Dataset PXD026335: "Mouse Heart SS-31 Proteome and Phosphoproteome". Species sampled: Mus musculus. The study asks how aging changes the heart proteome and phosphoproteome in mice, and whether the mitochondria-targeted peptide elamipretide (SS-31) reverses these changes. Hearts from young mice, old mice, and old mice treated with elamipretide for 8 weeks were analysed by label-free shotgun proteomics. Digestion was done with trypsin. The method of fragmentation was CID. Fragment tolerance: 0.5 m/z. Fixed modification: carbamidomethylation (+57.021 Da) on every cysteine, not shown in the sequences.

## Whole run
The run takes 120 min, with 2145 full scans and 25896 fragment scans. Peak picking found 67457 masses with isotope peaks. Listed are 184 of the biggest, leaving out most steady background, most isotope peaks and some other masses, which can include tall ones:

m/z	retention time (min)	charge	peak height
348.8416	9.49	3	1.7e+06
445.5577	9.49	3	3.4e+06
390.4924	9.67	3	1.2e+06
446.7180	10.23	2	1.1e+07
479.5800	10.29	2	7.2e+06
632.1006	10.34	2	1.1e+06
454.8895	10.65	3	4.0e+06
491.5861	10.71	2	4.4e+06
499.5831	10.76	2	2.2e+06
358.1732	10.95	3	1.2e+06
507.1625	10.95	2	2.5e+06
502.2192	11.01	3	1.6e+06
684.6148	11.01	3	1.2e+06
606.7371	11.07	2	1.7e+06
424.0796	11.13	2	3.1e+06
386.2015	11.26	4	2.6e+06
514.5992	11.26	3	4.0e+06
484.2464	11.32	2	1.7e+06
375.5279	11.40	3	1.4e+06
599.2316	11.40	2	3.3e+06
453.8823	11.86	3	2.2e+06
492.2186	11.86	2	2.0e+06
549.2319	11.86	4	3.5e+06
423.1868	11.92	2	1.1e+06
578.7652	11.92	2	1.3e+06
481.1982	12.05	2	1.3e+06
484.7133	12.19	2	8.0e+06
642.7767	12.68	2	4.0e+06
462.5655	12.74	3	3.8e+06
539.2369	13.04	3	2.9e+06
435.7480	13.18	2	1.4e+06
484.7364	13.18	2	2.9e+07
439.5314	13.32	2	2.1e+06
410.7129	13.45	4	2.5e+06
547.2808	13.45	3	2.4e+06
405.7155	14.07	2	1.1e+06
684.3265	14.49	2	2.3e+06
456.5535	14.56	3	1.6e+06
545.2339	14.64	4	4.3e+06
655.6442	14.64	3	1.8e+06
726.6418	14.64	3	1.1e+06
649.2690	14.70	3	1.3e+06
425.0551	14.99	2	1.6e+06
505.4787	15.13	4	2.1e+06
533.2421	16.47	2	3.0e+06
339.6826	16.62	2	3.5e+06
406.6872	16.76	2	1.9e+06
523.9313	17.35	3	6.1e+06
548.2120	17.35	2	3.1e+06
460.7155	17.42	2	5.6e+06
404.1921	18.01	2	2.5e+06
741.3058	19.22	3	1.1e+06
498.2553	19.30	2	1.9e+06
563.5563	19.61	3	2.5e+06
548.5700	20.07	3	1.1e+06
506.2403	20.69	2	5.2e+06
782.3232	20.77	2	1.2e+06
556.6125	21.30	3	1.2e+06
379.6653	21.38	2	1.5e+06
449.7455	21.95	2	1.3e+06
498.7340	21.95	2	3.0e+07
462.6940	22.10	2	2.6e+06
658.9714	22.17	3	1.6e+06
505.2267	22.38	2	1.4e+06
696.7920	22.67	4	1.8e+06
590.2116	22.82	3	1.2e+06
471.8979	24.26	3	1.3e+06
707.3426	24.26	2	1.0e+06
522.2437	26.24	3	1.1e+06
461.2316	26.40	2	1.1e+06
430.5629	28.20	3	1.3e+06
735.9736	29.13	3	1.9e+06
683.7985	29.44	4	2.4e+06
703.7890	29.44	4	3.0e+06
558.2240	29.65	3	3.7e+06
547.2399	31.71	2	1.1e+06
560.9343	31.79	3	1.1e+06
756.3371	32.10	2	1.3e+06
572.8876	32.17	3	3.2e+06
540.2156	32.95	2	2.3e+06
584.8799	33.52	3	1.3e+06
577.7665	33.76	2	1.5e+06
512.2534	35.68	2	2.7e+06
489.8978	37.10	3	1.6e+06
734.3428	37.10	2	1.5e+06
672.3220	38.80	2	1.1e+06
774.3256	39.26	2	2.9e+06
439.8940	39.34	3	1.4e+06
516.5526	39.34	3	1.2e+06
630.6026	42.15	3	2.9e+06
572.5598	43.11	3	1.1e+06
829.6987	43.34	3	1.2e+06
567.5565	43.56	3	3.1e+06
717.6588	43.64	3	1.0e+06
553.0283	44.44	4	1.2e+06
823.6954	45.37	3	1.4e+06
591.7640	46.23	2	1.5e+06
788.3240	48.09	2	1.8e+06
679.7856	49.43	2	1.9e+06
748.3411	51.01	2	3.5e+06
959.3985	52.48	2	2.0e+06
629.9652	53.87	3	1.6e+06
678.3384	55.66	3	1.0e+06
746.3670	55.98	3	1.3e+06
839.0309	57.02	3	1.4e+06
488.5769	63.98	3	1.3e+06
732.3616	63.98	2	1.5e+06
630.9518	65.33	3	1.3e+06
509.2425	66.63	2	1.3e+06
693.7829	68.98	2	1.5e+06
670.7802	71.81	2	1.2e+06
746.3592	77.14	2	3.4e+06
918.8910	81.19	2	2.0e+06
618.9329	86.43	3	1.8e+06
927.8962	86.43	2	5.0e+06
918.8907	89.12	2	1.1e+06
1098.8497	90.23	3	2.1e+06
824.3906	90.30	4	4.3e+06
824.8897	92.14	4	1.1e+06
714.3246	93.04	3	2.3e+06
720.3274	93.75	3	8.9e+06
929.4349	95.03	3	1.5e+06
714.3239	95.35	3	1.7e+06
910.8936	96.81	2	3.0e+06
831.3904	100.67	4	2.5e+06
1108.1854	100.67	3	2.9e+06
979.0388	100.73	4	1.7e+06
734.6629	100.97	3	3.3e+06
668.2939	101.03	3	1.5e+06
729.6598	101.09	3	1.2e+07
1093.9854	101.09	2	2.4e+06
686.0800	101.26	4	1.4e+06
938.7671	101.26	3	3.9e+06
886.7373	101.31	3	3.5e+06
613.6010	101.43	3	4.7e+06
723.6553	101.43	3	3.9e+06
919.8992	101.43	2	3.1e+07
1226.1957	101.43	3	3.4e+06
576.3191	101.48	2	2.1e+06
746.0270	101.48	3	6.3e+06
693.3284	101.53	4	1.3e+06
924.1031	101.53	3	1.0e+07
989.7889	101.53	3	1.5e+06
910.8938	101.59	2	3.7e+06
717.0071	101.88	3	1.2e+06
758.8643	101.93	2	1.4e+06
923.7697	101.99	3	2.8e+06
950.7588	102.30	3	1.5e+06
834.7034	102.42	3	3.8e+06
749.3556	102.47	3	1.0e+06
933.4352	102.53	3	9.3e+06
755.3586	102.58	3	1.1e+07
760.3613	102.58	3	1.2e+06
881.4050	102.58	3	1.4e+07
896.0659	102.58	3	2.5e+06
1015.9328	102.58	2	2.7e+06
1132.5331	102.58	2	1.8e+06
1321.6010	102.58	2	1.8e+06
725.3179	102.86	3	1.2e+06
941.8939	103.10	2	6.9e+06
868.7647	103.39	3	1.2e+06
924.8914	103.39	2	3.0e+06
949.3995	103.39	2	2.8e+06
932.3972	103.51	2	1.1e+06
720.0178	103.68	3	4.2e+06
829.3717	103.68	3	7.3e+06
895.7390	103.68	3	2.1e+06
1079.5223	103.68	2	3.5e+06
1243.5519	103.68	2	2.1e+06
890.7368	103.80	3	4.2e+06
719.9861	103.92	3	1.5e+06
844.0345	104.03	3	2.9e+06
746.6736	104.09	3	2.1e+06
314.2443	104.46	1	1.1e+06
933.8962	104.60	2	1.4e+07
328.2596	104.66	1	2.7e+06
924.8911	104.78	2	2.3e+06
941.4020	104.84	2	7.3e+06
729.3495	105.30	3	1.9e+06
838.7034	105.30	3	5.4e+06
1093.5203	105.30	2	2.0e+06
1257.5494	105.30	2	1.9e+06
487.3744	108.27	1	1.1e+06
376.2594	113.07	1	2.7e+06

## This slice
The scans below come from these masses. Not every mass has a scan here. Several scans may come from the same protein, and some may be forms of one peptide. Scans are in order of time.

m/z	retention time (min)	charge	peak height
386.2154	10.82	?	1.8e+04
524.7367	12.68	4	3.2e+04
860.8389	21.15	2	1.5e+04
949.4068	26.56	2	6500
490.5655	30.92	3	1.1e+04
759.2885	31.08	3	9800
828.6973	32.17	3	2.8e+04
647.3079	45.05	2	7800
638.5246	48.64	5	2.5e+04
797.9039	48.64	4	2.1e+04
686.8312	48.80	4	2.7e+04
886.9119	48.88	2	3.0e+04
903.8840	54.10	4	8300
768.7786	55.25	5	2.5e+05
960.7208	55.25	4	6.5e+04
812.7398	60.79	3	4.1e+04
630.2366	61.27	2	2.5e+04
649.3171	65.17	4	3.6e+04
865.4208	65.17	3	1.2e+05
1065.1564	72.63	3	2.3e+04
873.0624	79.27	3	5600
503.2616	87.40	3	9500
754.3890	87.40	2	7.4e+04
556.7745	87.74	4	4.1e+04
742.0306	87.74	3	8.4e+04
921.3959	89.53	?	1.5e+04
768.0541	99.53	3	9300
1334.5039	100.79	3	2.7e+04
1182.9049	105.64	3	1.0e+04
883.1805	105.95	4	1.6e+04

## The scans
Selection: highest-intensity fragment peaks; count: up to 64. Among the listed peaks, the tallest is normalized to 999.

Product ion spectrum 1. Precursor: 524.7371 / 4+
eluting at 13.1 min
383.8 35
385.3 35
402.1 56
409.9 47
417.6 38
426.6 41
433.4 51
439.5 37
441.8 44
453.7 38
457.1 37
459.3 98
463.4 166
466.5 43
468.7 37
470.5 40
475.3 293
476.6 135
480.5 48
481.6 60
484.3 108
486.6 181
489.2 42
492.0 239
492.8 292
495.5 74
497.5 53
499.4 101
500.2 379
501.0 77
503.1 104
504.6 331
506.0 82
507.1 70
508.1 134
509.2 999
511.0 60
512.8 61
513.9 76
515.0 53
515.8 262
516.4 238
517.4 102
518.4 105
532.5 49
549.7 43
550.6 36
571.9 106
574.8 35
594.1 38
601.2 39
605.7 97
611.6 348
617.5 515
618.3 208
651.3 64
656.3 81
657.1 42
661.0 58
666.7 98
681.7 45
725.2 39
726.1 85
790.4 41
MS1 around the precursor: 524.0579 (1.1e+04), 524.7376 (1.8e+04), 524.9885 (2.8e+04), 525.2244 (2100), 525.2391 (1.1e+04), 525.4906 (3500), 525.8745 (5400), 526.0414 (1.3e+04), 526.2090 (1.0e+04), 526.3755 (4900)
Marked peaks: no ion series assigned
What it could be: unidentified

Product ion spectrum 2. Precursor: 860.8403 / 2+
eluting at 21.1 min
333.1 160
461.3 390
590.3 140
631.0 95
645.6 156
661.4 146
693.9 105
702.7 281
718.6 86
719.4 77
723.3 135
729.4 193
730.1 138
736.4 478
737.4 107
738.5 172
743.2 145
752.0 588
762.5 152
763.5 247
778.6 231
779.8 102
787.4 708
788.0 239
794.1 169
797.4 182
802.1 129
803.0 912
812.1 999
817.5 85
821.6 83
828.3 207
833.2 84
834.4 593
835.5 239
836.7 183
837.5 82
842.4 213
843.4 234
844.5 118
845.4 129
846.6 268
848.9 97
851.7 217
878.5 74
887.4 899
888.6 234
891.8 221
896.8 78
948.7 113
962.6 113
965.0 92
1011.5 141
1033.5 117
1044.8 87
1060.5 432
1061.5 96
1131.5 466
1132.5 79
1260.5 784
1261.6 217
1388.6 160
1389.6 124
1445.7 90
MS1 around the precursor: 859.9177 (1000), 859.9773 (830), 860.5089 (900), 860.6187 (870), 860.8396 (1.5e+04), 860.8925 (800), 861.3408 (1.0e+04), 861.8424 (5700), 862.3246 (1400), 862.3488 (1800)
Marked peaks: 333.1 y4, 461.3 y5, 590.3 y6, 661.4 y7, 736.4 b8-98, 737.4 b8-98 isotope, 812.1 prec-98^2, 834.4 b8, 835.5 b8 isotope, 887.4 y9, 888.6 y9 isotope, 1033.5 b11-98, 1060.5 b10, 1061.5 b10 isotope, 1131.5 b11, 1132.5 b11 isotope, 1260.5 b12, 1261.6 b12 isotope, 1388.6 b13, 1389.6 b13 isotope, 1445.7 b14
What it could be:
1) PPAENS[Phospho]SAPEAEQGGAE (tentative, 60%)
2) PPAENSS[Phospho]APEAEQGGAE (tentative, 40%)
From: Y-box-binding protein 1 (Ybx1, P62960)

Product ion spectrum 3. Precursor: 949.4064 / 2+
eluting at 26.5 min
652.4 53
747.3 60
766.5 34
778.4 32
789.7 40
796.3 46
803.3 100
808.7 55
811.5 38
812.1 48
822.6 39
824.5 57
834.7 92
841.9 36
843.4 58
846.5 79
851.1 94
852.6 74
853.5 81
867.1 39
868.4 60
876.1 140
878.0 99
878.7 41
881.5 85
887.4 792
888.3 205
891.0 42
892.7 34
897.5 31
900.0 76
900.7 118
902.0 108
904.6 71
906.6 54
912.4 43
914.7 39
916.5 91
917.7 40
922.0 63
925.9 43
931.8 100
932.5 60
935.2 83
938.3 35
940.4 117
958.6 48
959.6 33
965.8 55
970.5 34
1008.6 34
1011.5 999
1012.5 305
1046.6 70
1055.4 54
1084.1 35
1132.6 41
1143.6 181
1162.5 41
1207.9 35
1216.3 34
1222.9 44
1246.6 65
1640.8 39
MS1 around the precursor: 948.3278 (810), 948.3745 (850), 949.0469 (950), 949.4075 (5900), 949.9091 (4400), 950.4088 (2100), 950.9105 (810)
Marked peaks: 652.4 b7, 766.5 b8, 853.5 b9, 887.4 y9, 888.3 y9 isotope, 958.6 y10, 959.6 y10 isotope, 1011.5 b11, 1012.5 b11 isotope, 1132.6 y12, 1246.6 y13, 1640.8 y17
What it could be:
1) AADPPAENSSAPEAEQGGAE (fairly confident, 90%)
From: Y-box-binding protein 1 (Ybx1, P62960)

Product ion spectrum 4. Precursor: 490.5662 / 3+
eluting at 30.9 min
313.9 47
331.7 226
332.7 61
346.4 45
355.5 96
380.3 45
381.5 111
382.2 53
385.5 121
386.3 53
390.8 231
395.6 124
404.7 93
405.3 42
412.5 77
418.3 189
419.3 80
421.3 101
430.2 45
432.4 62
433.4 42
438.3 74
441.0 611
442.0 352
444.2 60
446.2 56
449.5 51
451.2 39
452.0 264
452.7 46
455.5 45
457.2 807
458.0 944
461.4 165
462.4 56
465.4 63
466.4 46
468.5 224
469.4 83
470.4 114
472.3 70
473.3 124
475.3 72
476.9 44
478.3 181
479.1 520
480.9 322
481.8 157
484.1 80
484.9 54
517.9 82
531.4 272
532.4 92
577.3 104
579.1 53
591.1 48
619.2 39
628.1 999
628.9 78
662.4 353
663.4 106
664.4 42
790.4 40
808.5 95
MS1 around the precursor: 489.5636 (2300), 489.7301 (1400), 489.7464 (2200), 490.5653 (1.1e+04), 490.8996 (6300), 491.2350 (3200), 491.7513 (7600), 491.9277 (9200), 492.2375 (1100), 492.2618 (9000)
Marked peaks: 331.7 y5^2, 381.5 y6^2, 385.5 y9^3, 404.7 b7^2, 418.3 y3, 458.0 prec-98^3, 461.4 b8-18^2, 470.4 b8^2, 517.9 b9-18^2, 531.4 y4, 532.4 y4 isotope, 577.3 y9^2, 628.1 y10^2, 662.4 y5, 663.4 y5 isotope, 808.5 b7
What it could be:
1) SQTKS[Phospho]PVMLQDR (leaning, 75%)
2) SQT[Phospho]KSPVMLQDR (doubtful, 10%)
3) S[Phospho]QTKSPVMLQDR (doubtful, 5%)
From: Transforming, acidic coiled-coil containing protein 2 (Tacc2, E9Q8T1)

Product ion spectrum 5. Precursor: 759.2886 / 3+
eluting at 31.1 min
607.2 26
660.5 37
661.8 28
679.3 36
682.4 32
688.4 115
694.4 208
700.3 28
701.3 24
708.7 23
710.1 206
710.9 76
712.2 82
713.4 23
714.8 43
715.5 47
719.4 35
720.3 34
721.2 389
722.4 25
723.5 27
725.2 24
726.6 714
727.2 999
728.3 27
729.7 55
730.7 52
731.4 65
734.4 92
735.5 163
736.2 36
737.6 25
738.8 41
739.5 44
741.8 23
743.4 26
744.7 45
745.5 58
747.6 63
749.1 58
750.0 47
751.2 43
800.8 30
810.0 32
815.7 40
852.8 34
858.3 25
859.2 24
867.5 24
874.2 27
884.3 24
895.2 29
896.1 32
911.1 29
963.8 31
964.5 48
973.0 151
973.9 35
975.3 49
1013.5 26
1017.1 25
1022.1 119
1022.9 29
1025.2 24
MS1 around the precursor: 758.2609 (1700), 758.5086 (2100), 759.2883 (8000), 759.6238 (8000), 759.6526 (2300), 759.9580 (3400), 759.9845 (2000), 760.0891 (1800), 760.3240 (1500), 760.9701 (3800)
Marked peaks: 721.2 y6, 726.6 prec-98^3, 973.0 b16-98^2, 1022.1 b16^2
What it could be:
1) KTS[Phospho]FDENDS[Phospho]EELEDKDSK (doubtful, 35%)
2) KT[Phospho]SFDENDS[Phospho]EELEDKDSK (doubtful, 15%)
3) KTS[Phospho]FDENDSEELEDKDS[Phospho]K (doubtful, 15%)
4) KT[Phospho]S[Phospho]FDENDSEELEDKDSK (doubtful, 10%)
5) something else (doubtful, 25%)
From: Eukaryotic translation initiation factor 5B (Eif5b, Q05D44), if the peptide is right

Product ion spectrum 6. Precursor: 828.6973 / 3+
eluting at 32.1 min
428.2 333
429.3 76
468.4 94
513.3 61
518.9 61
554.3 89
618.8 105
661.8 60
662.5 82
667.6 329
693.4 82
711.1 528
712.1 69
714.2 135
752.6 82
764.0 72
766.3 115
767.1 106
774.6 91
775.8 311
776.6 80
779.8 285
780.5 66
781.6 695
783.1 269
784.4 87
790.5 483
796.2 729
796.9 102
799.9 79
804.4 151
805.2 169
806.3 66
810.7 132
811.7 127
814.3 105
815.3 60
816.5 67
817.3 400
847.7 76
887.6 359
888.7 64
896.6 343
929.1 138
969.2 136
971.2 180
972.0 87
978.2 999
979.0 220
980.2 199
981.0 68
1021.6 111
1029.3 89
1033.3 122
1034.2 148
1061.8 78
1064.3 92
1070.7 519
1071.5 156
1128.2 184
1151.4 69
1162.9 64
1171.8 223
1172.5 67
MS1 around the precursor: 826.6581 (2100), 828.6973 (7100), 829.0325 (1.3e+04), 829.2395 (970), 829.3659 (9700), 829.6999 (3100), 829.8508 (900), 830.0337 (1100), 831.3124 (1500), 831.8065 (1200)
Marked peaks: 428.2 y4, 429.3 y4 isotope, 468.4 y8^2 or y13-18^3, 513.3 b6-17, 518.9 y9^2, 554.3 y10^2, 618.8 y11^2, 661.8 y13-98^2, 667.6 y12^2, 693.4 b7, 711.1 y13^2, 714.2 y19^3, 752.6 y20^3, 775.8 b15^2, 781.6 y21^3, 783.1 y15-98^2, 796.2 prec-98^3, 804.4 b8-18, 805.2 y22^3 or b8-17, 847.7 y16-98^2, 896.6 y16^2, 929.1 y17-98^2, 978.2 y17^2, 1021.6 y19-98^2, 1029.3 b19^2, 1064.3 b10, 1070.7 y19^2, 1128.2 y20^2, 1151.4 b11, 1171.8 y21^2
What it could be:
1) AASDGQYENQSPEATSPRS[Phospho]PGVR (tentative, 55%)
2) AASDGQYENQSPEATS[Phospho]PRSPGVR (tentative, 40%)
From: Tensin-1 (Tns1, E9Q0S6)

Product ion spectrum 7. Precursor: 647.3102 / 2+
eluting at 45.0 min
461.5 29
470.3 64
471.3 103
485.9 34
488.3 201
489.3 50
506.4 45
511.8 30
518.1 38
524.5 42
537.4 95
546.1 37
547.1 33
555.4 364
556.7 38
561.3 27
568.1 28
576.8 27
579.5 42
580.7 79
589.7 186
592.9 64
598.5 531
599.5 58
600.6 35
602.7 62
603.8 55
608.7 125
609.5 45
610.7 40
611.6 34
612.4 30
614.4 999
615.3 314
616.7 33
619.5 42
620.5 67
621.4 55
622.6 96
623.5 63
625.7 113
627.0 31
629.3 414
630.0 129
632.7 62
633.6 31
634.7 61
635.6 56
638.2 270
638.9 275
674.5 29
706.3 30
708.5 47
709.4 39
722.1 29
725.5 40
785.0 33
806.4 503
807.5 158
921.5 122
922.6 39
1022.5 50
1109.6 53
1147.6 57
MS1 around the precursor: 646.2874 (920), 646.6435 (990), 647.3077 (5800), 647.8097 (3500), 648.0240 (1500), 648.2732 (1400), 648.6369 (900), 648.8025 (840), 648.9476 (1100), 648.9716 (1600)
Marked peaks: 470.3 b5-18, 471.3 y4, 488.3 b5, 489.3 b5 isotope, 555.4 y10^2, 598.5 prec-98^2, 708.5 y7-98, 725.5 b8-98, 806.4 y7, 807.5 y7 isotope, 921.5 y8, 922.6 y8 isotope, 1022.5 y9, 1109.6 y10, 1147.6 b11
What it could be:
1) ALSTDPAS[Phospho]PNLK (confident, 99%)
From: Talin-1 (Tln1, P26039)

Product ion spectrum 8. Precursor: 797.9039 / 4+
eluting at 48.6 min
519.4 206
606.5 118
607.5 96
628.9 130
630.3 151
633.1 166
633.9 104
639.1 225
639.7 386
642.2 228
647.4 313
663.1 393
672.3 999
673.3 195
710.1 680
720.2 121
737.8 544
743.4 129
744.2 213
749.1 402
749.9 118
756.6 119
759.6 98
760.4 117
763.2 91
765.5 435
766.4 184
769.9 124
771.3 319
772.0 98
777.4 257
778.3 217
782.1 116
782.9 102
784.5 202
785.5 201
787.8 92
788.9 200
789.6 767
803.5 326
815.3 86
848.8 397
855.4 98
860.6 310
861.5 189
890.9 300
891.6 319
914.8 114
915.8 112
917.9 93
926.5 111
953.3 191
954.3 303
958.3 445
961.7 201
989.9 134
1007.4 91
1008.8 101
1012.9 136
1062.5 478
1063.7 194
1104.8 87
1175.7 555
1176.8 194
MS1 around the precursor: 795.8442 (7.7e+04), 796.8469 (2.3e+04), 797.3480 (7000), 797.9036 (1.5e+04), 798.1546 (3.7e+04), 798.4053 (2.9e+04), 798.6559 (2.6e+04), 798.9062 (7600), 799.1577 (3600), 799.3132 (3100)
Marked peaks: 519.4 y5, 606.5 b11^2, 647.4 y6, 672.3 b19^3, 710.1 b20^3, 803.5 y8, 860.6 y9, 861.5 y9 isotope, 954.3 y19^2, 958.3 b18^2, 961.7 y10, 1062.5 y11, 1063.7 y11 isotope, 1175.7 y12, 1176.8 y12 isotope
What it could be:
1) GPEENKEQAEVAGVKPNHVLTTGGVQADASR (confident, 99%)
From: Myosin light chain kinase 3 (Mylk3, Q3UIZ8)

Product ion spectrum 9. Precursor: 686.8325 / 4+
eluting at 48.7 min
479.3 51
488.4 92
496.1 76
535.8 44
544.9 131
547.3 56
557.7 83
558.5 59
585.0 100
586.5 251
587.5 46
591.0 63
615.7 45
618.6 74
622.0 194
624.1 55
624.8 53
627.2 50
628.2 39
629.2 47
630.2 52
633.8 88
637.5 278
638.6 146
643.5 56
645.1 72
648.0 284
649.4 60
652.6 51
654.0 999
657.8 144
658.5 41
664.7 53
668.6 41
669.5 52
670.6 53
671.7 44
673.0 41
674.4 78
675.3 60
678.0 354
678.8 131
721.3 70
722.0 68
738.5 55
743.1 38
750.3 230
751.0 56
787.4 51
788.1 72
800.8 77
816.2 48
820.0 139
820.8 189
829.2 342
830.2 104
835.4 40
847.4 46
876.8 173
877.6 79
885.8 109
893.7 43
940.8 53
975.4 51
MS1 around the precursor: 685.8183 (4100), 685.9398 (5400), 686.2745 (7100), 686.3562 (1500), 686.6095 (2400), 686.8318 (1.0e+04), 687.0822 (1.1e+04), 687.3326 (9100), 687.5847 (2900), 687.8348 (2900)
Marked peaks: 488.4 b9^2, 544.9 b10^2, 586.5 y11^2, 622.0 y12^2, 678.8 b14-18^2, 738.5 b17-98^2, 820.0 b26^3 or y18-18^2, 829.2 y18^2, 847.4 b8, 885.8 y19^2, 975.4 b9
What it could be:
1) SHSS[Phospho]PASLQLGTGAGAAGGPAQQHAHLR (tentative, 55%)
2) S[Phospho]HSSPASLQLGTGAGAAGGPAQQHAHLR (doubtful, 20%)
3) SHS[Phospho]SPASLQLGTGAGAAGGPAQQHAHLR (doubtful, 15%)
4) SHSSPAS[Phospho]LQLGTGAGAAGGPAQQHAHLR (doubtful, 10%)
From: WW domain-containing transcription regulator protein 1 (Wwtr1, Q9EPK5)

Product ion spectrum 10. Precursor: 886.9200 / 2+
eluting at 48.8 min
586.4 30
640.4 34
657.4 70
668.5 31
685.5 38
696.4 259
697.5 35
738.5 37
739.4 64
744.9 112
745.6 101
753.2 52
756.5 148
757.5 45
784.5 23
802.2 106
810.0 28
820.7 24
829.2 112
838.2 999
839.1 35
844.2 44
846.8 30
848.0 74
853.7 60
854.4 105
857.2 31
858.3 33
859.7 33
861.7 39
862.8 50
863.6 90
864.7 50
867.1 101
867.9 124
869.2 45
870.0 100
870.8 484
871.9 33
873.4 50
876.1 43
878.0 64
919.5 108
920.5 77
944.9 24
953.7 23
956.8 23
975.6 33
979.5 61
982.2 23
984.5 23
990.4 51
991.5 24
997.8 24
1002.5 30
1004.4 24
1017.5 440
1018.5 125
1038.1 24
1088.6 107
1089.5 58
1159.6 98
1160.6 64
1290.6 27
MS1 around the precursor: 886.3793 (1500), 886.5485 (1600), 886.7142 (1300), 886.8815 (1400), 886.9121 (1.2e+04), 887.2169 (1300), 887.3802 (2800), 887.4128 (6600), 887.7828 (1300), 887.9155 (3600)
Marked peaks: 586.4 a6, 657.4 a7, 668.5 b7-17, 685.5 b7, 696.4 y6, 697.5 y6 isotope, 738.5 b8-18, 739.4 b8-17, 744.9 y14^2, 756.5 b8, 757.5 b8 isotope, 802.2 y15^2, 838.2 prec-98^2, 863.6 y7, 864.7 y7 isotope, 919.5 y9-98, 979.5 b11-98, 1017.5 y9, 1018.5 y9 isotope, 1088.6 y10, 1089.5 y10 isotope, 1159.6 y11, 1160.6 y11 isotope, 1290.6 y12
What it could be:
1) AVNPTMAAPGS[Phospho]PSLSHR (leaning, 75%)
2) AVNPTMAAPGSPS[Phospho]LSHR (doubtful, 5%)
3) AVNPTMAAPGSPSLS[Phospho]HR (doubtful, 5%)
From: Tensin-1 (Tns1, E9Q0S6)

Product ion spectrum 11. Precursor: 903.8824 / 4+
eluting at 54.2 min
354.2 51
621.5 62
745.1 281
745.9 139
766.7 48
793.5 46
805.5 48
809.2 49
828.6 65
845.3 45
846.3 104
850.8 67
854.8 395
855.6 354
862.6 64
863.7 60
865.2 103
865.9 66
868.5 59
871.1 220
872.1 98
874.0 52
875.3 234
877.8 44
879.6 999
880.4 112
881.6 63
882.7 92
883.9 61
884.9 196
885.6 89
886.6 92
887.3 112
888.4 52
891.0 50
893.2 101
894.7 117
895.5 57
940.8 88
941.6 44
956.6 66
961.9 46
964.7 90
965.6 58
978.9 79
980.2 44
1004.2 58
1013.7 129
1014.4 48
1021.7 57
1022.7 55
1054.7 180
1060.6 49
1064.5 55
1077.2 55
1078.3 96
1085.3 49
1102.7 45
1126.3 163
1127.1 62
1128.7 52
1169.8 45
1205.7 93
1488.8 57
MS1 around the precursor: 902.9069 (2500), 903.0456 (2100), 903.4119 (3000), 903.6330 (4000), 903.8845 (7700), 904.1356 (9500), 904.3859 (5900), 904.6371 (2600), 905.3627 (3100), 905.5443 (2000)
Marked peaks: 354.2 b4-18, 745.1 y13^2 or y20-18^3, 828.6 y14^2, 845.3 y7-17, 850.8 b16^2, 862.6 y7, 884.9 b26-98^3, 886.6 y24-98^3, 894.7 b18-98^2, 956.6 y17^2, 978.9 b19^2, 1013.7 b20-98^2, 1064.5 y9, 1126.3 y20^2, 1488.8 y13
What it could be:
1) ARGSPEDGSHEAS[Phospho]PLEGKAS[Phospho]PPTESDLQSQACR with an M+1 precursor (tentative, 40%)
2) ARGS[Phospho]PEDGSHEASPLEGKAS[Phospho]PPTESDLQSQACR with an M+1 precursor (doubtful, 35%)
3) ARGSPEDGS[Phospho]HEASPLEGKAS[Phospho]PPTESDLQSQACR with an M+1 precursor (doubtful, 10%)
4) something else (doubtful, 15%)
From: RNA-binding protein 20 (Rbm20, Q3UQS8), if the peptide is right

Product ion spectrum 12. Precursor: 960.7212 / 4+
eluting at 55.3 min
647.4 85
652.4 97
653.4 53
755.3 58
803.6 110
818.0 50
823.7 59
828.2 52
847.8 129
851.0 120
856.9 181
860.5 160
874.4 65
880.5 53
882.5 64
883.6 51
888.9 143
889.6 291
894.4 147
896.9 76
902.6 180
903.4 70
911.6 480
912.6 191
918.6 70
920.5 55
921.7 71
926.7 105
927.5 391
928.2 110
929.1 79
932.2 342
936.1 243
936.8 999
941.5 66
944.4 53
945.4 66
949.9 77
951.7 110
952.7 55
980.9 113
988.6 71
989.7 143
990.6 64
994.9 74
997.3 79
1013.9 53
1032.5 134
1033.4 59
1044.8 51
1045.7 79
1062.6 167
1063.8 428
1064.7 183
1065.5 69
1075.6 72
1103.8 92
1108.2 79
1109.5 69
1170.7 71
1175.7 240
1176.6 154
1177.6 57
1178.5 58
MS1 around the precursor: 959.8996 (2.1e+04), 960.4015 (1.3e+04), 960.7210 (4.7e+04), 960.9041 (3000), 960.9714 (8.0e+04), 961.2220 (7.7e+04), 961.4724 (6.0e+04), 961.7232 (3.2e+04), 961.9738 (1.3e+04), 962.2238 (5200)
Against scan 8, this peptide measures about 651.27 Da heavier. The peaks in common include that scan's y6, y8, y9, y11 and y12. Shifted by that mass, divided by the ion's charge: that scan's b11^2 to 932.2 (b17^2 here).
Marked peaks: 647.4 y6, 652.4 b6, 653.4 b6 isotope, 803.6 y8, 860.5 y9, 932.2 b17^2, 989.7 y20^2, 1032.5 b30^3, 1062.6 y11, 1063.8 y31^3, 1103.8 y22^2, 1175.7 y12, 1176.6 y12 isotope, 1178.5 b11
What it could be:
1) KGS[Phospho]LADGPEENKEQAEVAGVKPNHVLTTGGVQADASR (fairly confident, 90%)
From: Myosin light chain kinase 3 (Mylk3, Q3UIZ8)

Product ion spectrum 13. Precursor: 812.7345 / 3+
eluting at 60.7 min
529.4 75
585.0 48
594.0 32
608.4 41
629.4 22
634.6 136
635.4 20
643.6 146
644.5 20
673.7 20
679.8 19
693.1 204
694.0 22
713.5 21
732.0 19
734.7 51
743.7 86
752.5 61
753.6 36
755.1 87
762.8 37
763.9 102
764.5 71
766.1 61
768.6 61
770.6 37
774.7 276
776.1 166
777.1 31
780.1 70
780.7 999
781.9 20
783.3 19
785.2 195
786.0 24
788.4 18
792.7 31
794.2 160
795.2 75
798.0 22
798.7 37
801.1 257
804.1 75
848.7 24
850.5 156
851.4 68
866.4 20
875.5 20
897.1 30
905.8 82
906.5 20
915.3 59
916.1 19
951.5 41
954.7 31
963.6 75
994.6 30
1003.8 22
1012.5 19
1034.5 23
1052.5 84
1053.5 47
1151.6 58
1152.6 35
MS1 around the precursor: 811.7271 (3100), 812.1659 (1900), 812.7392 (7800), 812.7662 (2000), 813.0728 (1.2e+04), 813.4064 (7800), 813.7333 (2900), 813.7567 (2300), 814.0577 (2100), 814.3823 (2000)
Marked peaks: 529.4 y5, 594.0 b12^2, 608.4 b6, 634.6 b13-18^2, 643.6 b13^2 or y19^3, 693.1 b14^2, 743.7 b15^2, 752.5 y8-98, 785.2 b16-18^2, 794.2 b16^2, 850.5 y8, 851.4 y8 isotope, 875.5 b9, 905.8 b19-98^2, 951.5 y9, 1034.5 y10-18, 1052.5 y10, 1151.6 y11
What it could be:
1) VGSHQVPGLHSSVVTTPGS[Phospho]PSLGR (fairly confident, 90%)
2) VGSHQVPGLHSSVVTTPGSPS[Phospho]LGR (doubtful, 5%)
From: Tensin-1 (Tns1, E9Q0S6)

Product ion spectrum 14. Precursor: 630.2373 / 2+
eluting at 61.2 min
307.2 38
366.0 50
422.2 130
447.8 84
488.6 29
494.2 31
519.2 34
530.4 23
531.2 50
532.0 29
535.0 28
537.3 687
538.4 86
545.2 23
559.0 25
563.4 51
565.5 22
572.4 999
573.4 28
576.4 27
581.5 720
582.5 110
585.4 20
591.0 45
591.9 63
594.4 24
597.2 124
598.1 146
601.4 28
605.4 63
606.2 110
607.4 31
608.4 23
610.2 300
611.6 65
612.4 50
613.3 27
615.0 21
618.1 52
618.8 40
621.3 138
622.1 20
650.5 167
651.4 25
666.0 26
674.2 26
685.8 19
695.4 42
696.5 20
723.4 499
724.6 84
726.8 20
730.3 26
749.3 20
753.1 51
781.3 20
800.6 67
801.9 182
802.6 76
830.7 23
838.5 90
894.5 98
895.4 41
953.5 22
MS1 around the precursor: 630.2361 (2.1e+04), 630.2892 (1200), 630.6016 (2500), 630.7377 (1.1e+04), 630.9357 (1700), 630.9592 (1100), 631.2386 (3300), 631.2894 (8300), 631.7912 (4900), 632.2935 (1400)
Marked peaks: 307.2 y2, 422.2 y3, 447.8 y7^2, 519.2 y4-18, 537.3 y4, 538.4 y4 isotope, 581.5 prec-98^2, 610.2 b5, 621.3 prec-18^2, 650.5 y5, 651.4 y5 isotope, 695.4 a6, 723.4 b6, 838.5 b7, 894.5 y7, 895.4 y7 isotope, 953.5 b8
What it could be:
1) [Gln->pyro-Glu]-QSS[Phospho]PFLDDCK (fairly confident, 85%)
2) [Gln->pyro-Glu]-QS[Phospho]SPFLDDCK (doubtful, 10%)
From: RNA-binding protein 20 (Rbm20, Q3UQS8)

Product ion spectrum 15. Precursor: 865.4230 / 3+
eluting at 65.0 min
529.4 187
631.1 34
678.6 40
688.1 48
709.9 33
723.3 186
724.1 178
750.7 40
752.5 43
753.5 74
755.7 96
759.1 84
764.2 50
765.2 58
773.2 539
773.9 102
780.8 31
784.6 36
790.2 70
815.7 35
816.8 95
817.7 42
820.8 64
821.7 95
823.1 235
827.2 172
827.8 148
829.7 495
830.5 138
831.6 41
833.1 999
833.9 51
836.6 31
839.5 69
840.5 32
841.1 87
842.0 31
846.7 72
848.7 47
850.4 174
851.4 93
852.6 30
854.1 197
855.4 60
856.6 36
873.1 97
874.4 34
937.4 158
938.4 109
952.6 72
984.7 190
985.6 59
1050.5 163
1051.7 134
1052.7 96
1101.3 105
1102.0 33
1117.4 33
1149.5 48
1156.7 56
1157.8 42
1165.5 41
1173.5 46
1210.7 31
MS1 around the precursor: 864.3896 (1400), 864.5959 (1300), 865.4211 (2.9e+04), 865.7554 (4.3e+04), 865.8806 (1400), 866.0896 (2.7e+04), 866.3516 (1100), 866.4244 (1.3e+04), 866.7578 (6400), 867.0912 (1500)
Marked peaks: 529.4 y5, 723.3 b15^2, 752.5 y8-98, 753.5 y7, 773.2 b16^2, 823.1 y24^3, 829.7 b17^2, 833.1 prec-98^3, 839.5 y9-98, 840.5 y9-98 isotope, 850.4 y8, 851.4 y8 isotope, 873.1 b18^2, 937.4 y9, 938.4 y9 isotope, 952.6 y10-98, 984.7 b21-98^2, 1050.5 y10, 1101.3 y22^2, 1149.5 y11, 1210.7 b25^2
What it could be:
1) GAHQGNLASSLHSNAVISPGS[Phospho]PSLGR (fairly confident, 95%)
From: Tensin-1 (Tns1, E9Q0S6)

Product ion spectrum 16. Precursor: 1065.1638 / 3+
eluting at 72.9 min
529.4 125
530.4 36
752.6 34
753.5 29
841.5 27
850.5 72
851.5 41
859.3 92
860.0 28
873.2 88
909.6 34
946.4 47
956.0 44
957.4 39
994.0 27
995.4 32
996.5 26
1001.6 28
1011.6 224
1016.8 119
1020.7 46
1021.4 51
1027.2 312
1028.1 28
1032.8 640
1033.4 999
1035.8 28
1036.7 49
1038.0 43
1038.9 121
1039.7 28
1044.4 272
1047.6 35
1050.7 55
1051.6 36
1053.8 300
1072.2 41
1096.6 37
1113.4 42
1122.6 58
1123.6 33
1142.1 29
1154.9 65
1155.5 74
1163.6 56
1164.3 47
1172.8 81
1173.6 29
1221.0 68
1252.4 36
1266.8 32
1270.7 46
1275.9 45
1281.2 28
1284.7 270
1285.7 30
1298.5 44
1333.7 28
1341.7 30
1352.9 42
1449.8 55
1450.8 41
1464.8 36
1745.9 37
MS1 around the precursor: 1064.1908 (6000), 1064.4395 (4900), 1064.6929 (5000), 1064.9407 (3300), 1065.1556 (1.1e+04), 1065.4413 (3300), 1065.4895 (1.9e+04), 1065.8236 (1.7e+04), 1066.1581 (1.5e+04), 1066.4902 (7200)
Marked peaks: 529.4 y5, 530.4 y5 isotope, 752.6 y8-98, 850.5 y8, 851.5 y8 isotope, 873.2 b18^2, 1027.2 b22-18^2, 1032.8 prec-98^3, 1050.7 y22^2, 1096.6 y12-98, 1172.8 b25^2, 1352.9 y14, 1449.8 y15, 1450.8 y15 isotope
What it could be:
1) [Gln->pyro-Glu]-QVM[Oxidation]GPSGPGFHGNVVSGHPASAATTPGS[Phospho]PSLGR (leaning, 80%)
2) something else (doubtful, 20%)
From: Tensin-1 (Tns1, E9Q0S6), if the peptide is right

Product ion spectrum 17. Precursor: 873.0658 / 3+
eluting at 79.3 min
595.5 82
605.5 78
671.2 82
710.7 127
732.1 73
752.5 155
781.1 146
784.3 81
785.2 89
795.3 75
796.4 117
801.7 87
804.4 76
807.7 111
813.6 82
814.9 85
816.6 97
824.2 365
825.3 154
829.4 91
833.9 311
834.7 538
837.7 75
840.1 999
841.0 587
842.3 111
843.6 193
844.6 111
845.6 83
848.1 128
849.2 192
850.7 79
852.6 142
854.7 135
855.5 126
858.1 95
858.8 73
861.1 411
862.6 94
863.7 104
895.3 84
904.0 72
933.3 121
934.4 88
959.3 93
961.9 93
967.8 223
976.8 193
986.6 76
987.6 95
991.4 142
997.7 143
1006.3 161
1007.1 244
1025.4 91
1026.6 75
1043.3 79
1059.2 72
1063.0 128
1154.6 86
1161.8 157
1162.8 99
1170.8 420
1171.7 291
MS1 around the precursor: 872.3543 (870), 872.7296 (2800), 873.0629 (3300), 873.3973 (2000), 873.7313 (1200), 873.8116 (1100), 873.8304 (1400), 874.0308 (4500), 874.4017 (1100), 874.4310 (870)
Marked peaks: 605.5 b5, 732.1 b13^2, 752.5 y6, 796.4 b14^2, 804.4 y14-18^2, 813.6 y14^2, 840.1 prec-98^3, 991.4 b9, 1025.4 y9, 1026.6 y9 isotope, 1063.0 y19^2, 1154.6 y10, 1170.8 y21^2
What it could be:
1) YLSQLAEEGLKETEGTDS[Phospho]PSPER with an M+1 precursor (tentative, 60%)
2) YLSQLAEEGLKETEGTDSPS[Phospho]PER with an M+1 precursor (tentative, 40%)
From: RNA-binding protein 20 (Rbm20, Q3UQS8)

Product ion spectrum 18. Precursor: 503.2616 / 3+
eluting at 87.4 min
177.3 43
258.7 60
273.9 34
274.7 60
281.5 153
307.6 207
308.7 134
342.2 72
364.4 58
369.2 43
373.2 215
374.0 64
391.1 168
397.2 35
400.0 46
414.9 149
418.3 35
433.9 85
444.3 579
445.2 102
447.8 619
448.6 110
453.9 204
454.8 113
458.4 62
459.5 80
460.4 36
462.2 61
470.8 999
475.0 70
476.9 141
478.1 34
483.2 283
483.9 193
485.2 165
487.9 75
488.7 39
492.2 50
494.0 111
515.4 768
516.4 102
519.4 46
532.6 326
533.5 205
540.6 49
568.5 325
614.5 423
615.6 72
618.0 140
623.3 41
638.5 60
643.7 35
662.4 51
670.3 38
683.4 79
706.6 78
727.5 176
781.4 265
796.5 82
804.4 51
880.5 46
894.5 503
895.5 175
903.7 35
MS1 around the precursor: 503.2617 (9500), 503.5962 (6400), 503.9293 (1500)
Marked peaks: 342.2 b7-98^2, 364.4 y7^2, 373.2 y3, 374.0 y3 isotope, 391.1 b7^2, 444.3 y4, 445.2 y4 isotope, 447.8 b8^2, 448.6 b9-98^2, 458.4 b5-98, 470.8 prec-98^3, 476.9 y9^2, 483.9 b10-98^2, 515.4 y5, 516.4 y5 isotope, 519.4 b11-98^2, 532.6 b10^2, 568.5 b11^2, 614.5 y6, 615.6 y6 isotope, 618.0 b12^2, 662.4 y12^2, 683.4 b7-98, 727.5 y7, 781.4 b7, 796.5 b8-98, 894.5 b8, 895.5 b8 isotope
What it could be:
1) ALM[Oxidation]GS[Phospho]PQLVAAVVR (confident, 99%)
From: Junction plakoglobin (Jup, Q02257)

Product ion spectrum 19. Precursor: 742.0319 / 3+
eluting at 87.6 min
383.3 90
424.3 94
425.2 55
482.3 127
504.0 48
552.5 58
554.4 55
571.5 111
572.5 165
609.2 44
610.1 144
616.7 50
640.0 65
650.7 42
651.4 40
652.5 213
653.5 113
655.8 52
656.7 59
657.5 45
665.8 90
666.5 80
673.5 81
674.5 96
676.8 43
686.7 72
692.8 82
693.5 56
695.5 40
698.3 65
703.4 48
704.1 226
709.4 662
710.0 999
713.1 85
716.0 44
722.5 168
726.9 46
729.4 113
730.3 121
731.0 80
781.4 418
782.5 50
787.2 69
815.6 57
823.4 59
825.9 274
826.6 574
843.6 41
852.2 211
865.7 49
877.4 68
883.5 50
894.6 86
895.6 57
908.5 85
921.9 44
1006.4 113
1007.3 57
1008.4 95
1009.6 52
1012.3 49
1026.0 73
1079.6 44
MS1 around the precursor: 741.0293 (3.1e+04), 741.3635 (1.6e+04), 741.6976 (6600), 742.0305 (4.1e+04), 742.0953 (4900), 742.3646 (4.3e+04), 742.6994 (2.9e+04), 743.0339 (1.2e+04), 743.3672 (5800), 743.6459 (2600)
Marked peaks: 383.3 y3, 424.3 b4-98, 482.3 y4, 610.1 y11^2, 652.5 y6, 653.5 y6 isotope, 673.5 b12-98^2, 674.5 y12^2, 709.4 prec-98^3, 722.5 b12^2, 730.3 b6-18 or y13-18^2, 781.4 y7, 782.5 y7 isotope, 815.6 b14^2, 852.2 y15^2, 894.6 y8, 895.6 y8 isotope, 1006.4 b8, 1007.3 b8 isotope, 1008.4 y9, 1009.6 y9 isotope
What it could be:
1) PSRT[Phospho]PEEEPLNLEGLVAHR (leaning, 65%)
2) PS[Phospho]RTPEEEPLNLEGLVAHR (doubtful, 35%)
From: Tensin-1 (Tns1, E9Q0S6)

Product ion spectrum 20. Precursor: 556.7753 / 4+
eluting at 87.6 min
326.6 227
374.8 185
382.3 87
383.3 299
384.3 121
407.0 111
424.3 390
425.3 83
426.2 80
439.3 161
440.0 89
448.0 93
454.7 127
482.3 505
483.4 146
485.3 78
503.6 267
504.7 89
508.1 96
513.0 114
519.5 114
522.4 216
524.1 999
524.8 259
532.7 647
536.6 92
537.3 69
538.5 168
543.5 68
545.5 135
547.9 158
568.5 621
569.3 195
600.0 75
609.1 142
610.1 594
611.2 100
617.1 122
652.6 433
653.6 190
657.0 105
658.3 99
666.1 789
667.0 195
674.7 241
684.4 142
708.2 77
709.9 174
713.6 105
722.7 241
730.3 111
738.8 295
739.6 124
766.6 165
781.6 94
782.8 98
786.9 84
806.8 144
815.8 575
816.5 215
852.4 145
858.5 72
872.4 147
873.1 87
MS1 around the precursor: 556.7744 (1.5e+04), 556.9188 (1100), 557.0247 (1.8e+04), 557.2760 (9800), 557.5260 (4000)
Marked peaks: 374.8 b6^2 or y10^3, 383.3 y3, 424.3 b4-98, 425.3 b4-98 isotope, 482.3 y4, 483.4 y4 isotope, 522.4 b4, 532.7 prec-98^4, 543.5 b9-18^2, 568.5 y15^3, 600.0 b10-18^2, 609.1 b10^2, 610.1 y11^2, 617.1 b11-98^2, 652.6 y6, 653.6 y6 isotope, 666.1 b11^2, 674.7 y12^2, 722.7 b12^2, 766.6 b14-98^2, 781.6 y7, 786.9 b13^2, 815.8 b14^2, 852.4 y15^2
What it could be:
1) PSRT[Phospho]PEEEPLNLEGLVAHR (tentative, 55%)
2) PS[Phospho]RTPEEEPLNLEGLVAHR (tentative, 40%)
From: Tensin-1 (Tns1, E9Q0S6)

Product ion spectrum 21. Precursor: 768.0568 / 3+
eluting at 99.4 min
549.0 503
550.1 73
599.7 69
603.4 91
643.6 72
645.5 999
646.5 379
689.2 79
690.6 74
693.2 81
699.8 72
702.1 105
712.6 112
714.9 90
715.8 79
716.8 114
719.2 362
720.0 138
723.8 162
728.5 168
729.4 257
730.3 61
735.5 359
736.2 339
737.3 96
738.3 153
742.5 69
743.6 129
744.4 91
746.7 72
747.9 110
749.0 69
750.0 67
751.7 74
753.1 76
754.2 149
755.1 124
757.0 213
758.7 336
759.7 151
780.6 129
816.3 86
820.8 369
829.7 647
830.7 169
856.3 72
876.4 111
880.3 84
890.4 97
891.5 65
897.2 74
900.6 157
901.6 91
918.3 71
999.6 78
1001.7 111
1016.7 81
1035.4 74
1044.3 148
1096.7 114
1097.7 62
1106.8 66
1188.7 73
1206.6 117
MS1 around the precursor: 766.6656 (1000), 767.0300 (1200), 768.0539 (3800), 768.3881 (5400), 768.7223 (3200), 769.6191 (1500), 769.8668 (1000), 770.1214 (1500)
Marked peaks: 549.0 y10^2, 599.7 y11^2, 603.4 b12-98^2, 645.5 y5, 646.5 y5 isotope, 693.2 b13-18^2, 702.1 b13^2, 728.5 b14-18^2, 735.5 prec-98^3, 758.7 y6, 759.7 y6 isotope, 780.6 b16-98^2, 820.8 b16-18^2, 829.7 y7 or b16^2, 900.6 y8, 901.6 y8 isotope, 999.6 y9, 1044.3 y19^2, 1096.7 y10, 1097.7 y10 isotope, 1188.7 b11-18, 1206.6 b11
What it could be:
1) SKPSPQLS[Phospho]AETPVAALPEFPR (tentative, 45%)
2) SKPS[Phospho]PQLSAETPVAALPEFPR (tentative, 45%)
3) S[Phospho]KPSPQLSAETPVAALPEFPR (doubtful, 10%)
From: Tensin-1 (Tns1, E9Q0S6)

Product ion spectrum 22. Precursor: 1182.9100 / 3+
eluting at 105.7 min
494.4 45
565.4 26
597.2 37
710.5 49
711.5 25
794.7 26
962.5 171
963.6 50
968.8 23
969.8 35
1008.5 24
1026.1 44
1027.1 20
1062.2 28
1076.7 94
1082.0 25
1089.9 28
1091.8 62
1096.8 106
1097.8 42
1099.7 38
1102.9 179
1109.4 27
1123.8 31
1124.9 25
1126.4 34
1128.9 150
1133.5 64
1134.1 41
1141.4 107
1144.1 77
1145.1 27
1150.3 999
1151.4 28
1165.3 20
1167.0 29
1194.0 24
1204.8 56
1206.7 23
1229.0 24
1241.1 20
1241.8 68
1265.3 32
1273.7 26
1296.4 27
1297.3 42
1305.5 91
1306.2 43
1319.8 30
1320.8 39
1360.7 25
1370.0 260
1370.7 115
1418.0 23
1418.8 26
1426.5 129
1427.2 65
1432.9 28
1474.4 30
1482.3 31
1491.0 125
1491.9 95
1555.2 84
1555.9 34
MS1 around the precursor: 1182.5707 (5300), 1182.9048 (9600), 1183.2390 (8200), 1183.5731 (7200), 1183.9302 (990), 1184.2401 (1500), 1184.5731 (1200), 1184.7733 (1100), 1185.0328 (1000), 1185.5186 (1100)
Marked peaks: 494.4 y4, 597.2 b6-98, 710.5 b7-98, 711.5 b7-98 isotope, 794.7 y8, 962.5 y10, 963.6 y10 isotope, 969.8 y18^2, 1026.1 y19^2, 1076.7 y20^2, 1091.8 y11, 1102.9 y30-98^3, 1141.4 y21^2, 1150.3 prec-98^3, 1204.8 y12, 1241.1 y23^2, 1305.5 y24^2, 1319.8 y13, 1370.0 y25^2, 1426.5 y26^2, 1432.9 y14, 1491.0 y27^2, 1555.2 y28^2
What it could be:
1) AAS[Phospho]QQEIEQSIETLNMLM[Oxidation]LDLEPASAAAPLHK with an M+1 precursor (tentative, 45%)
2) AAS[Phospho]QQEIEQSIETLNM[Oxidation]LMLDLEPASAAAPLHK with an M+1 precursor (tentative, 45%)
From: Tensin-1 (Tns1, E9Q0S6)

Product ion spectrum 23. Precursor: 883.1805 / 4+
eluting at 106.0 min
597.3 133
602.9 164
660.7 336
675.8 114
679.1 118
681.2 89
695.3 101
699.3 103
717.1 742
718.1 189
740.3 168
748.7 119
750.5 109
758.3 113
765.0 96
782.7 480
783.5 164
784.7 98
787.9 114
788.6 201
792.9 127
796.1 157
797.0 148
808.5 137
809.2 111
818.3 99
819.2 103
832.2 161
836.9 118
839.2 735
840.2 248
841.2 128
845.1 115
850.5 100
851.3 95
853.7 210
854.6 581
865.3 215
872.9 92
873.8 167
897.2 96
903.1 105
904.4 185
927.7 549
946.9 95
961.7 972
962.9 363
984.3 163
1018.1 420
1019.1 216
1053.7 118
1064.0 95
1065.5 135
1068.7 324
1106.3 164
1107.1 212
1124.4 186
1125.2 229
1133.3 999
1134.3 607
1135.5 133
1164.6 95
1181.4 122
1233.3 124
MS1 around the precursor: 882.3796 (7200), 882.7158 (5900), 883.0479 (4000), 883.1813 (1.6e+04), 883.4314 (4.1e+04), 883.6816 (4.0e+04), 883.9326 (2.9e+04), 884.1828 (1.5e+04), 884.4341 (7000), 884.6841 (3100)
Marked peaks: 660.7 y13^2, 695.3 b6, 717.1 y14^2, 782.7 y15^2, 808.5 b7, 839.2 y16^2, 865.3 y9 or y24^3, 904.4 y17^2, 927.7 b16^2, 961.7 y18^2, 1018.1 y19^2, 1065.5 b9, 1068.7 y20^2, 1106.3 b19^2, 1133.3 y21^2, 1233.3 y23^2
What it could be:
1) AAS[Phospho]QQEIEQSIETLNMLMLDLEPASAAAPLHK (fairly confident, 90%)
From: Tensin-1 (Tns1, E9Q0S6)

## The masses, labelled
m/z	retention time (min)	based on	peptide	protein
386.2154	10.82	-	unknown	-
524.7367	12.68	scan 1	unknown	-
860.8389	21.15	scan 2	PPAENS[Phospho]SAPEAEQGGAE (site uncertain)	Ybx1
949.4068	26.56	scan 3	AADPPAENSSAPEAEQGGAE	Ybx1
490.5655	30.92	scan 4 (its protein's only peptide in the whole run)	SQTKS[Phospho]PVMLQDR (site uncertain)	Tacc2 (rests on one peptide)
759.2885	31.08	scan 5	KTS[Phospho]FDENDS[Phospho]EELEDKDSK (only a guess)	Eif5b, if the peptide is right
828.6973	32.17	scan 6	AASDGQYENQSPEATSPRS[Phospho]PGVR (site uncertain)	Tns1
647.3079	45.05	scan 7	ALSTDPAS[Phospho]PNLK	Tln1
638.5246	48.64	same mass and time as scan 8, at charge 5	GPEENKEQAEVAGVKPNHVLTTGGVQADASR	Mylk3
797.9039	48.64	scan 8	GPEENKEQAEVAGVKPNHVLTTGGVQADASR	Mylk3
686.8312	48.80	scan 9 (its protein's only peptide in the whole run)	SHSS[Phospho]PASLQLGTGAGAAGGPAQQHAHLR (site uncertain)	Wwtr1 (rests on one peptide)
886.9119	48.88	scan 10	AVNPTMAAPGS[Phospho]PSLSHR (site uncertain)	Tns1
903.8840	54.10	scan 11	ARGSPEDGSHEAS[Phospho]PLEGKAS[Phospho]PPTESDLQSQACR with an M+1 precursor (only a guess)	Rbm20, if the peptide is right
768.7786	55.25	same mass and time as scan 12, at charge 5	KGS[Phospho]LADGPEENKEQAEVAGVKPNHVLTTGGVQADASR	Mylk3
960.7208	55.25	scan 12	KGS[Phospho]LADGPEENKEQAEVAGVKPNHVLTTGGVQADASR	Mylk3
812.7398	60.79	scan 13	VGSHQVPGLHSSVVTTPGS[Phospho]PSLGR (site uncertain)	Tns1
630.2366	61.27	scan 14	[Gln->pyro-Glu]-QSS[Phospho]PFLDDCK (site uncertain)	Rbm20
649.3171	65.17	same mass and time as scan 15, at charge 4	GAHQGNLASSLHSNAVISPGS[Phospho]PSLGR	Tns1
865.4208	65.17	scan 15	GAHQGNLASSLHSNAVISPGS[Phospho]PSLGR	Tns1
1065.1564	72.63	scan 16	[Gln->pyro-Glu]-QVM[Oxidation]GPSGPGFHGNVVSGHPASAATTPGS[Phospho]PSLGR (uncertain)	Tns1, if the peptide is right
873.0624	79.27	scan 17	YLSQLAEEGLKETEGTDS[Phospho]PSPER with an M+1 precursor (site uncertain)	Rbm20
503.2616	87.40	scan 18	ALM[Oxidation]GS[Phospho]PQLVAAVVR	Jup
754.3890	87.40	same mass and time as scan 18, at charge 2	ALM[Oxidation]GS[Phospho]PQLVAAVVR	Jup
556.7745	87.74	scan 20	PSRT[Phospho]PEEEPLNLEGLVAHR (site uncertain)	Tns1
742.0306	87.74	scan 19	PSRT[Phospho]PEEEPLNLEGLVAHR (site uncertain)	Tns1
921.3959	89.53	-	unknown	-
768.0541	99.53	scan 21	SKPSPQLS[Phospho]AETPVAALPEFPR (site uncertain)	Tns1
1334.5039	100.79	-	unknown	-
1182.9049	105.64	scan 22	AAS[Phospho]QQEIEQSIETLNMLM[Oxidation]LDLEPASAAAPLHK with an M+1 precursor (site uncertain)	Tns1
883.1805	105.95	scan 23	AAS[Phospho]QQEIEQSIETLNMLMLDLEPASAAAPLHK	Tns1

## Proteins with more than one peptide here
- Scans 2 and 3: 2 peptides of Y-box-binding protein 1 (Ybx1, P62960). These scans cover residues 303-322 of its 322 residues.
- Scans 6, 10, 13, 15, 19, 20, 21, 22 and 23: 7 peptides of Tensin-1 (Tns1, E9Q0S6). These scans cover residues 844-896, 1012-1030, 1052-1074, 1353-1369, 1405-1428 and 1431-1456 of its 1888 residues. Scan 16 may belong here too.
- Scans 8 and 12: 2 peptides of Myosin light chain kinase 3 (Mylk3, Q3UIZ8). These scans cover residues 153-189 of its 795 residues.
- Scans 14 and 17: 2 peptides of RNA-binding protein 20 (Rbm20, Q3UQS8). These scans cover residues 1036-1045 and 1165-1187 of its 1199 residues. Scan 11 may belong here too.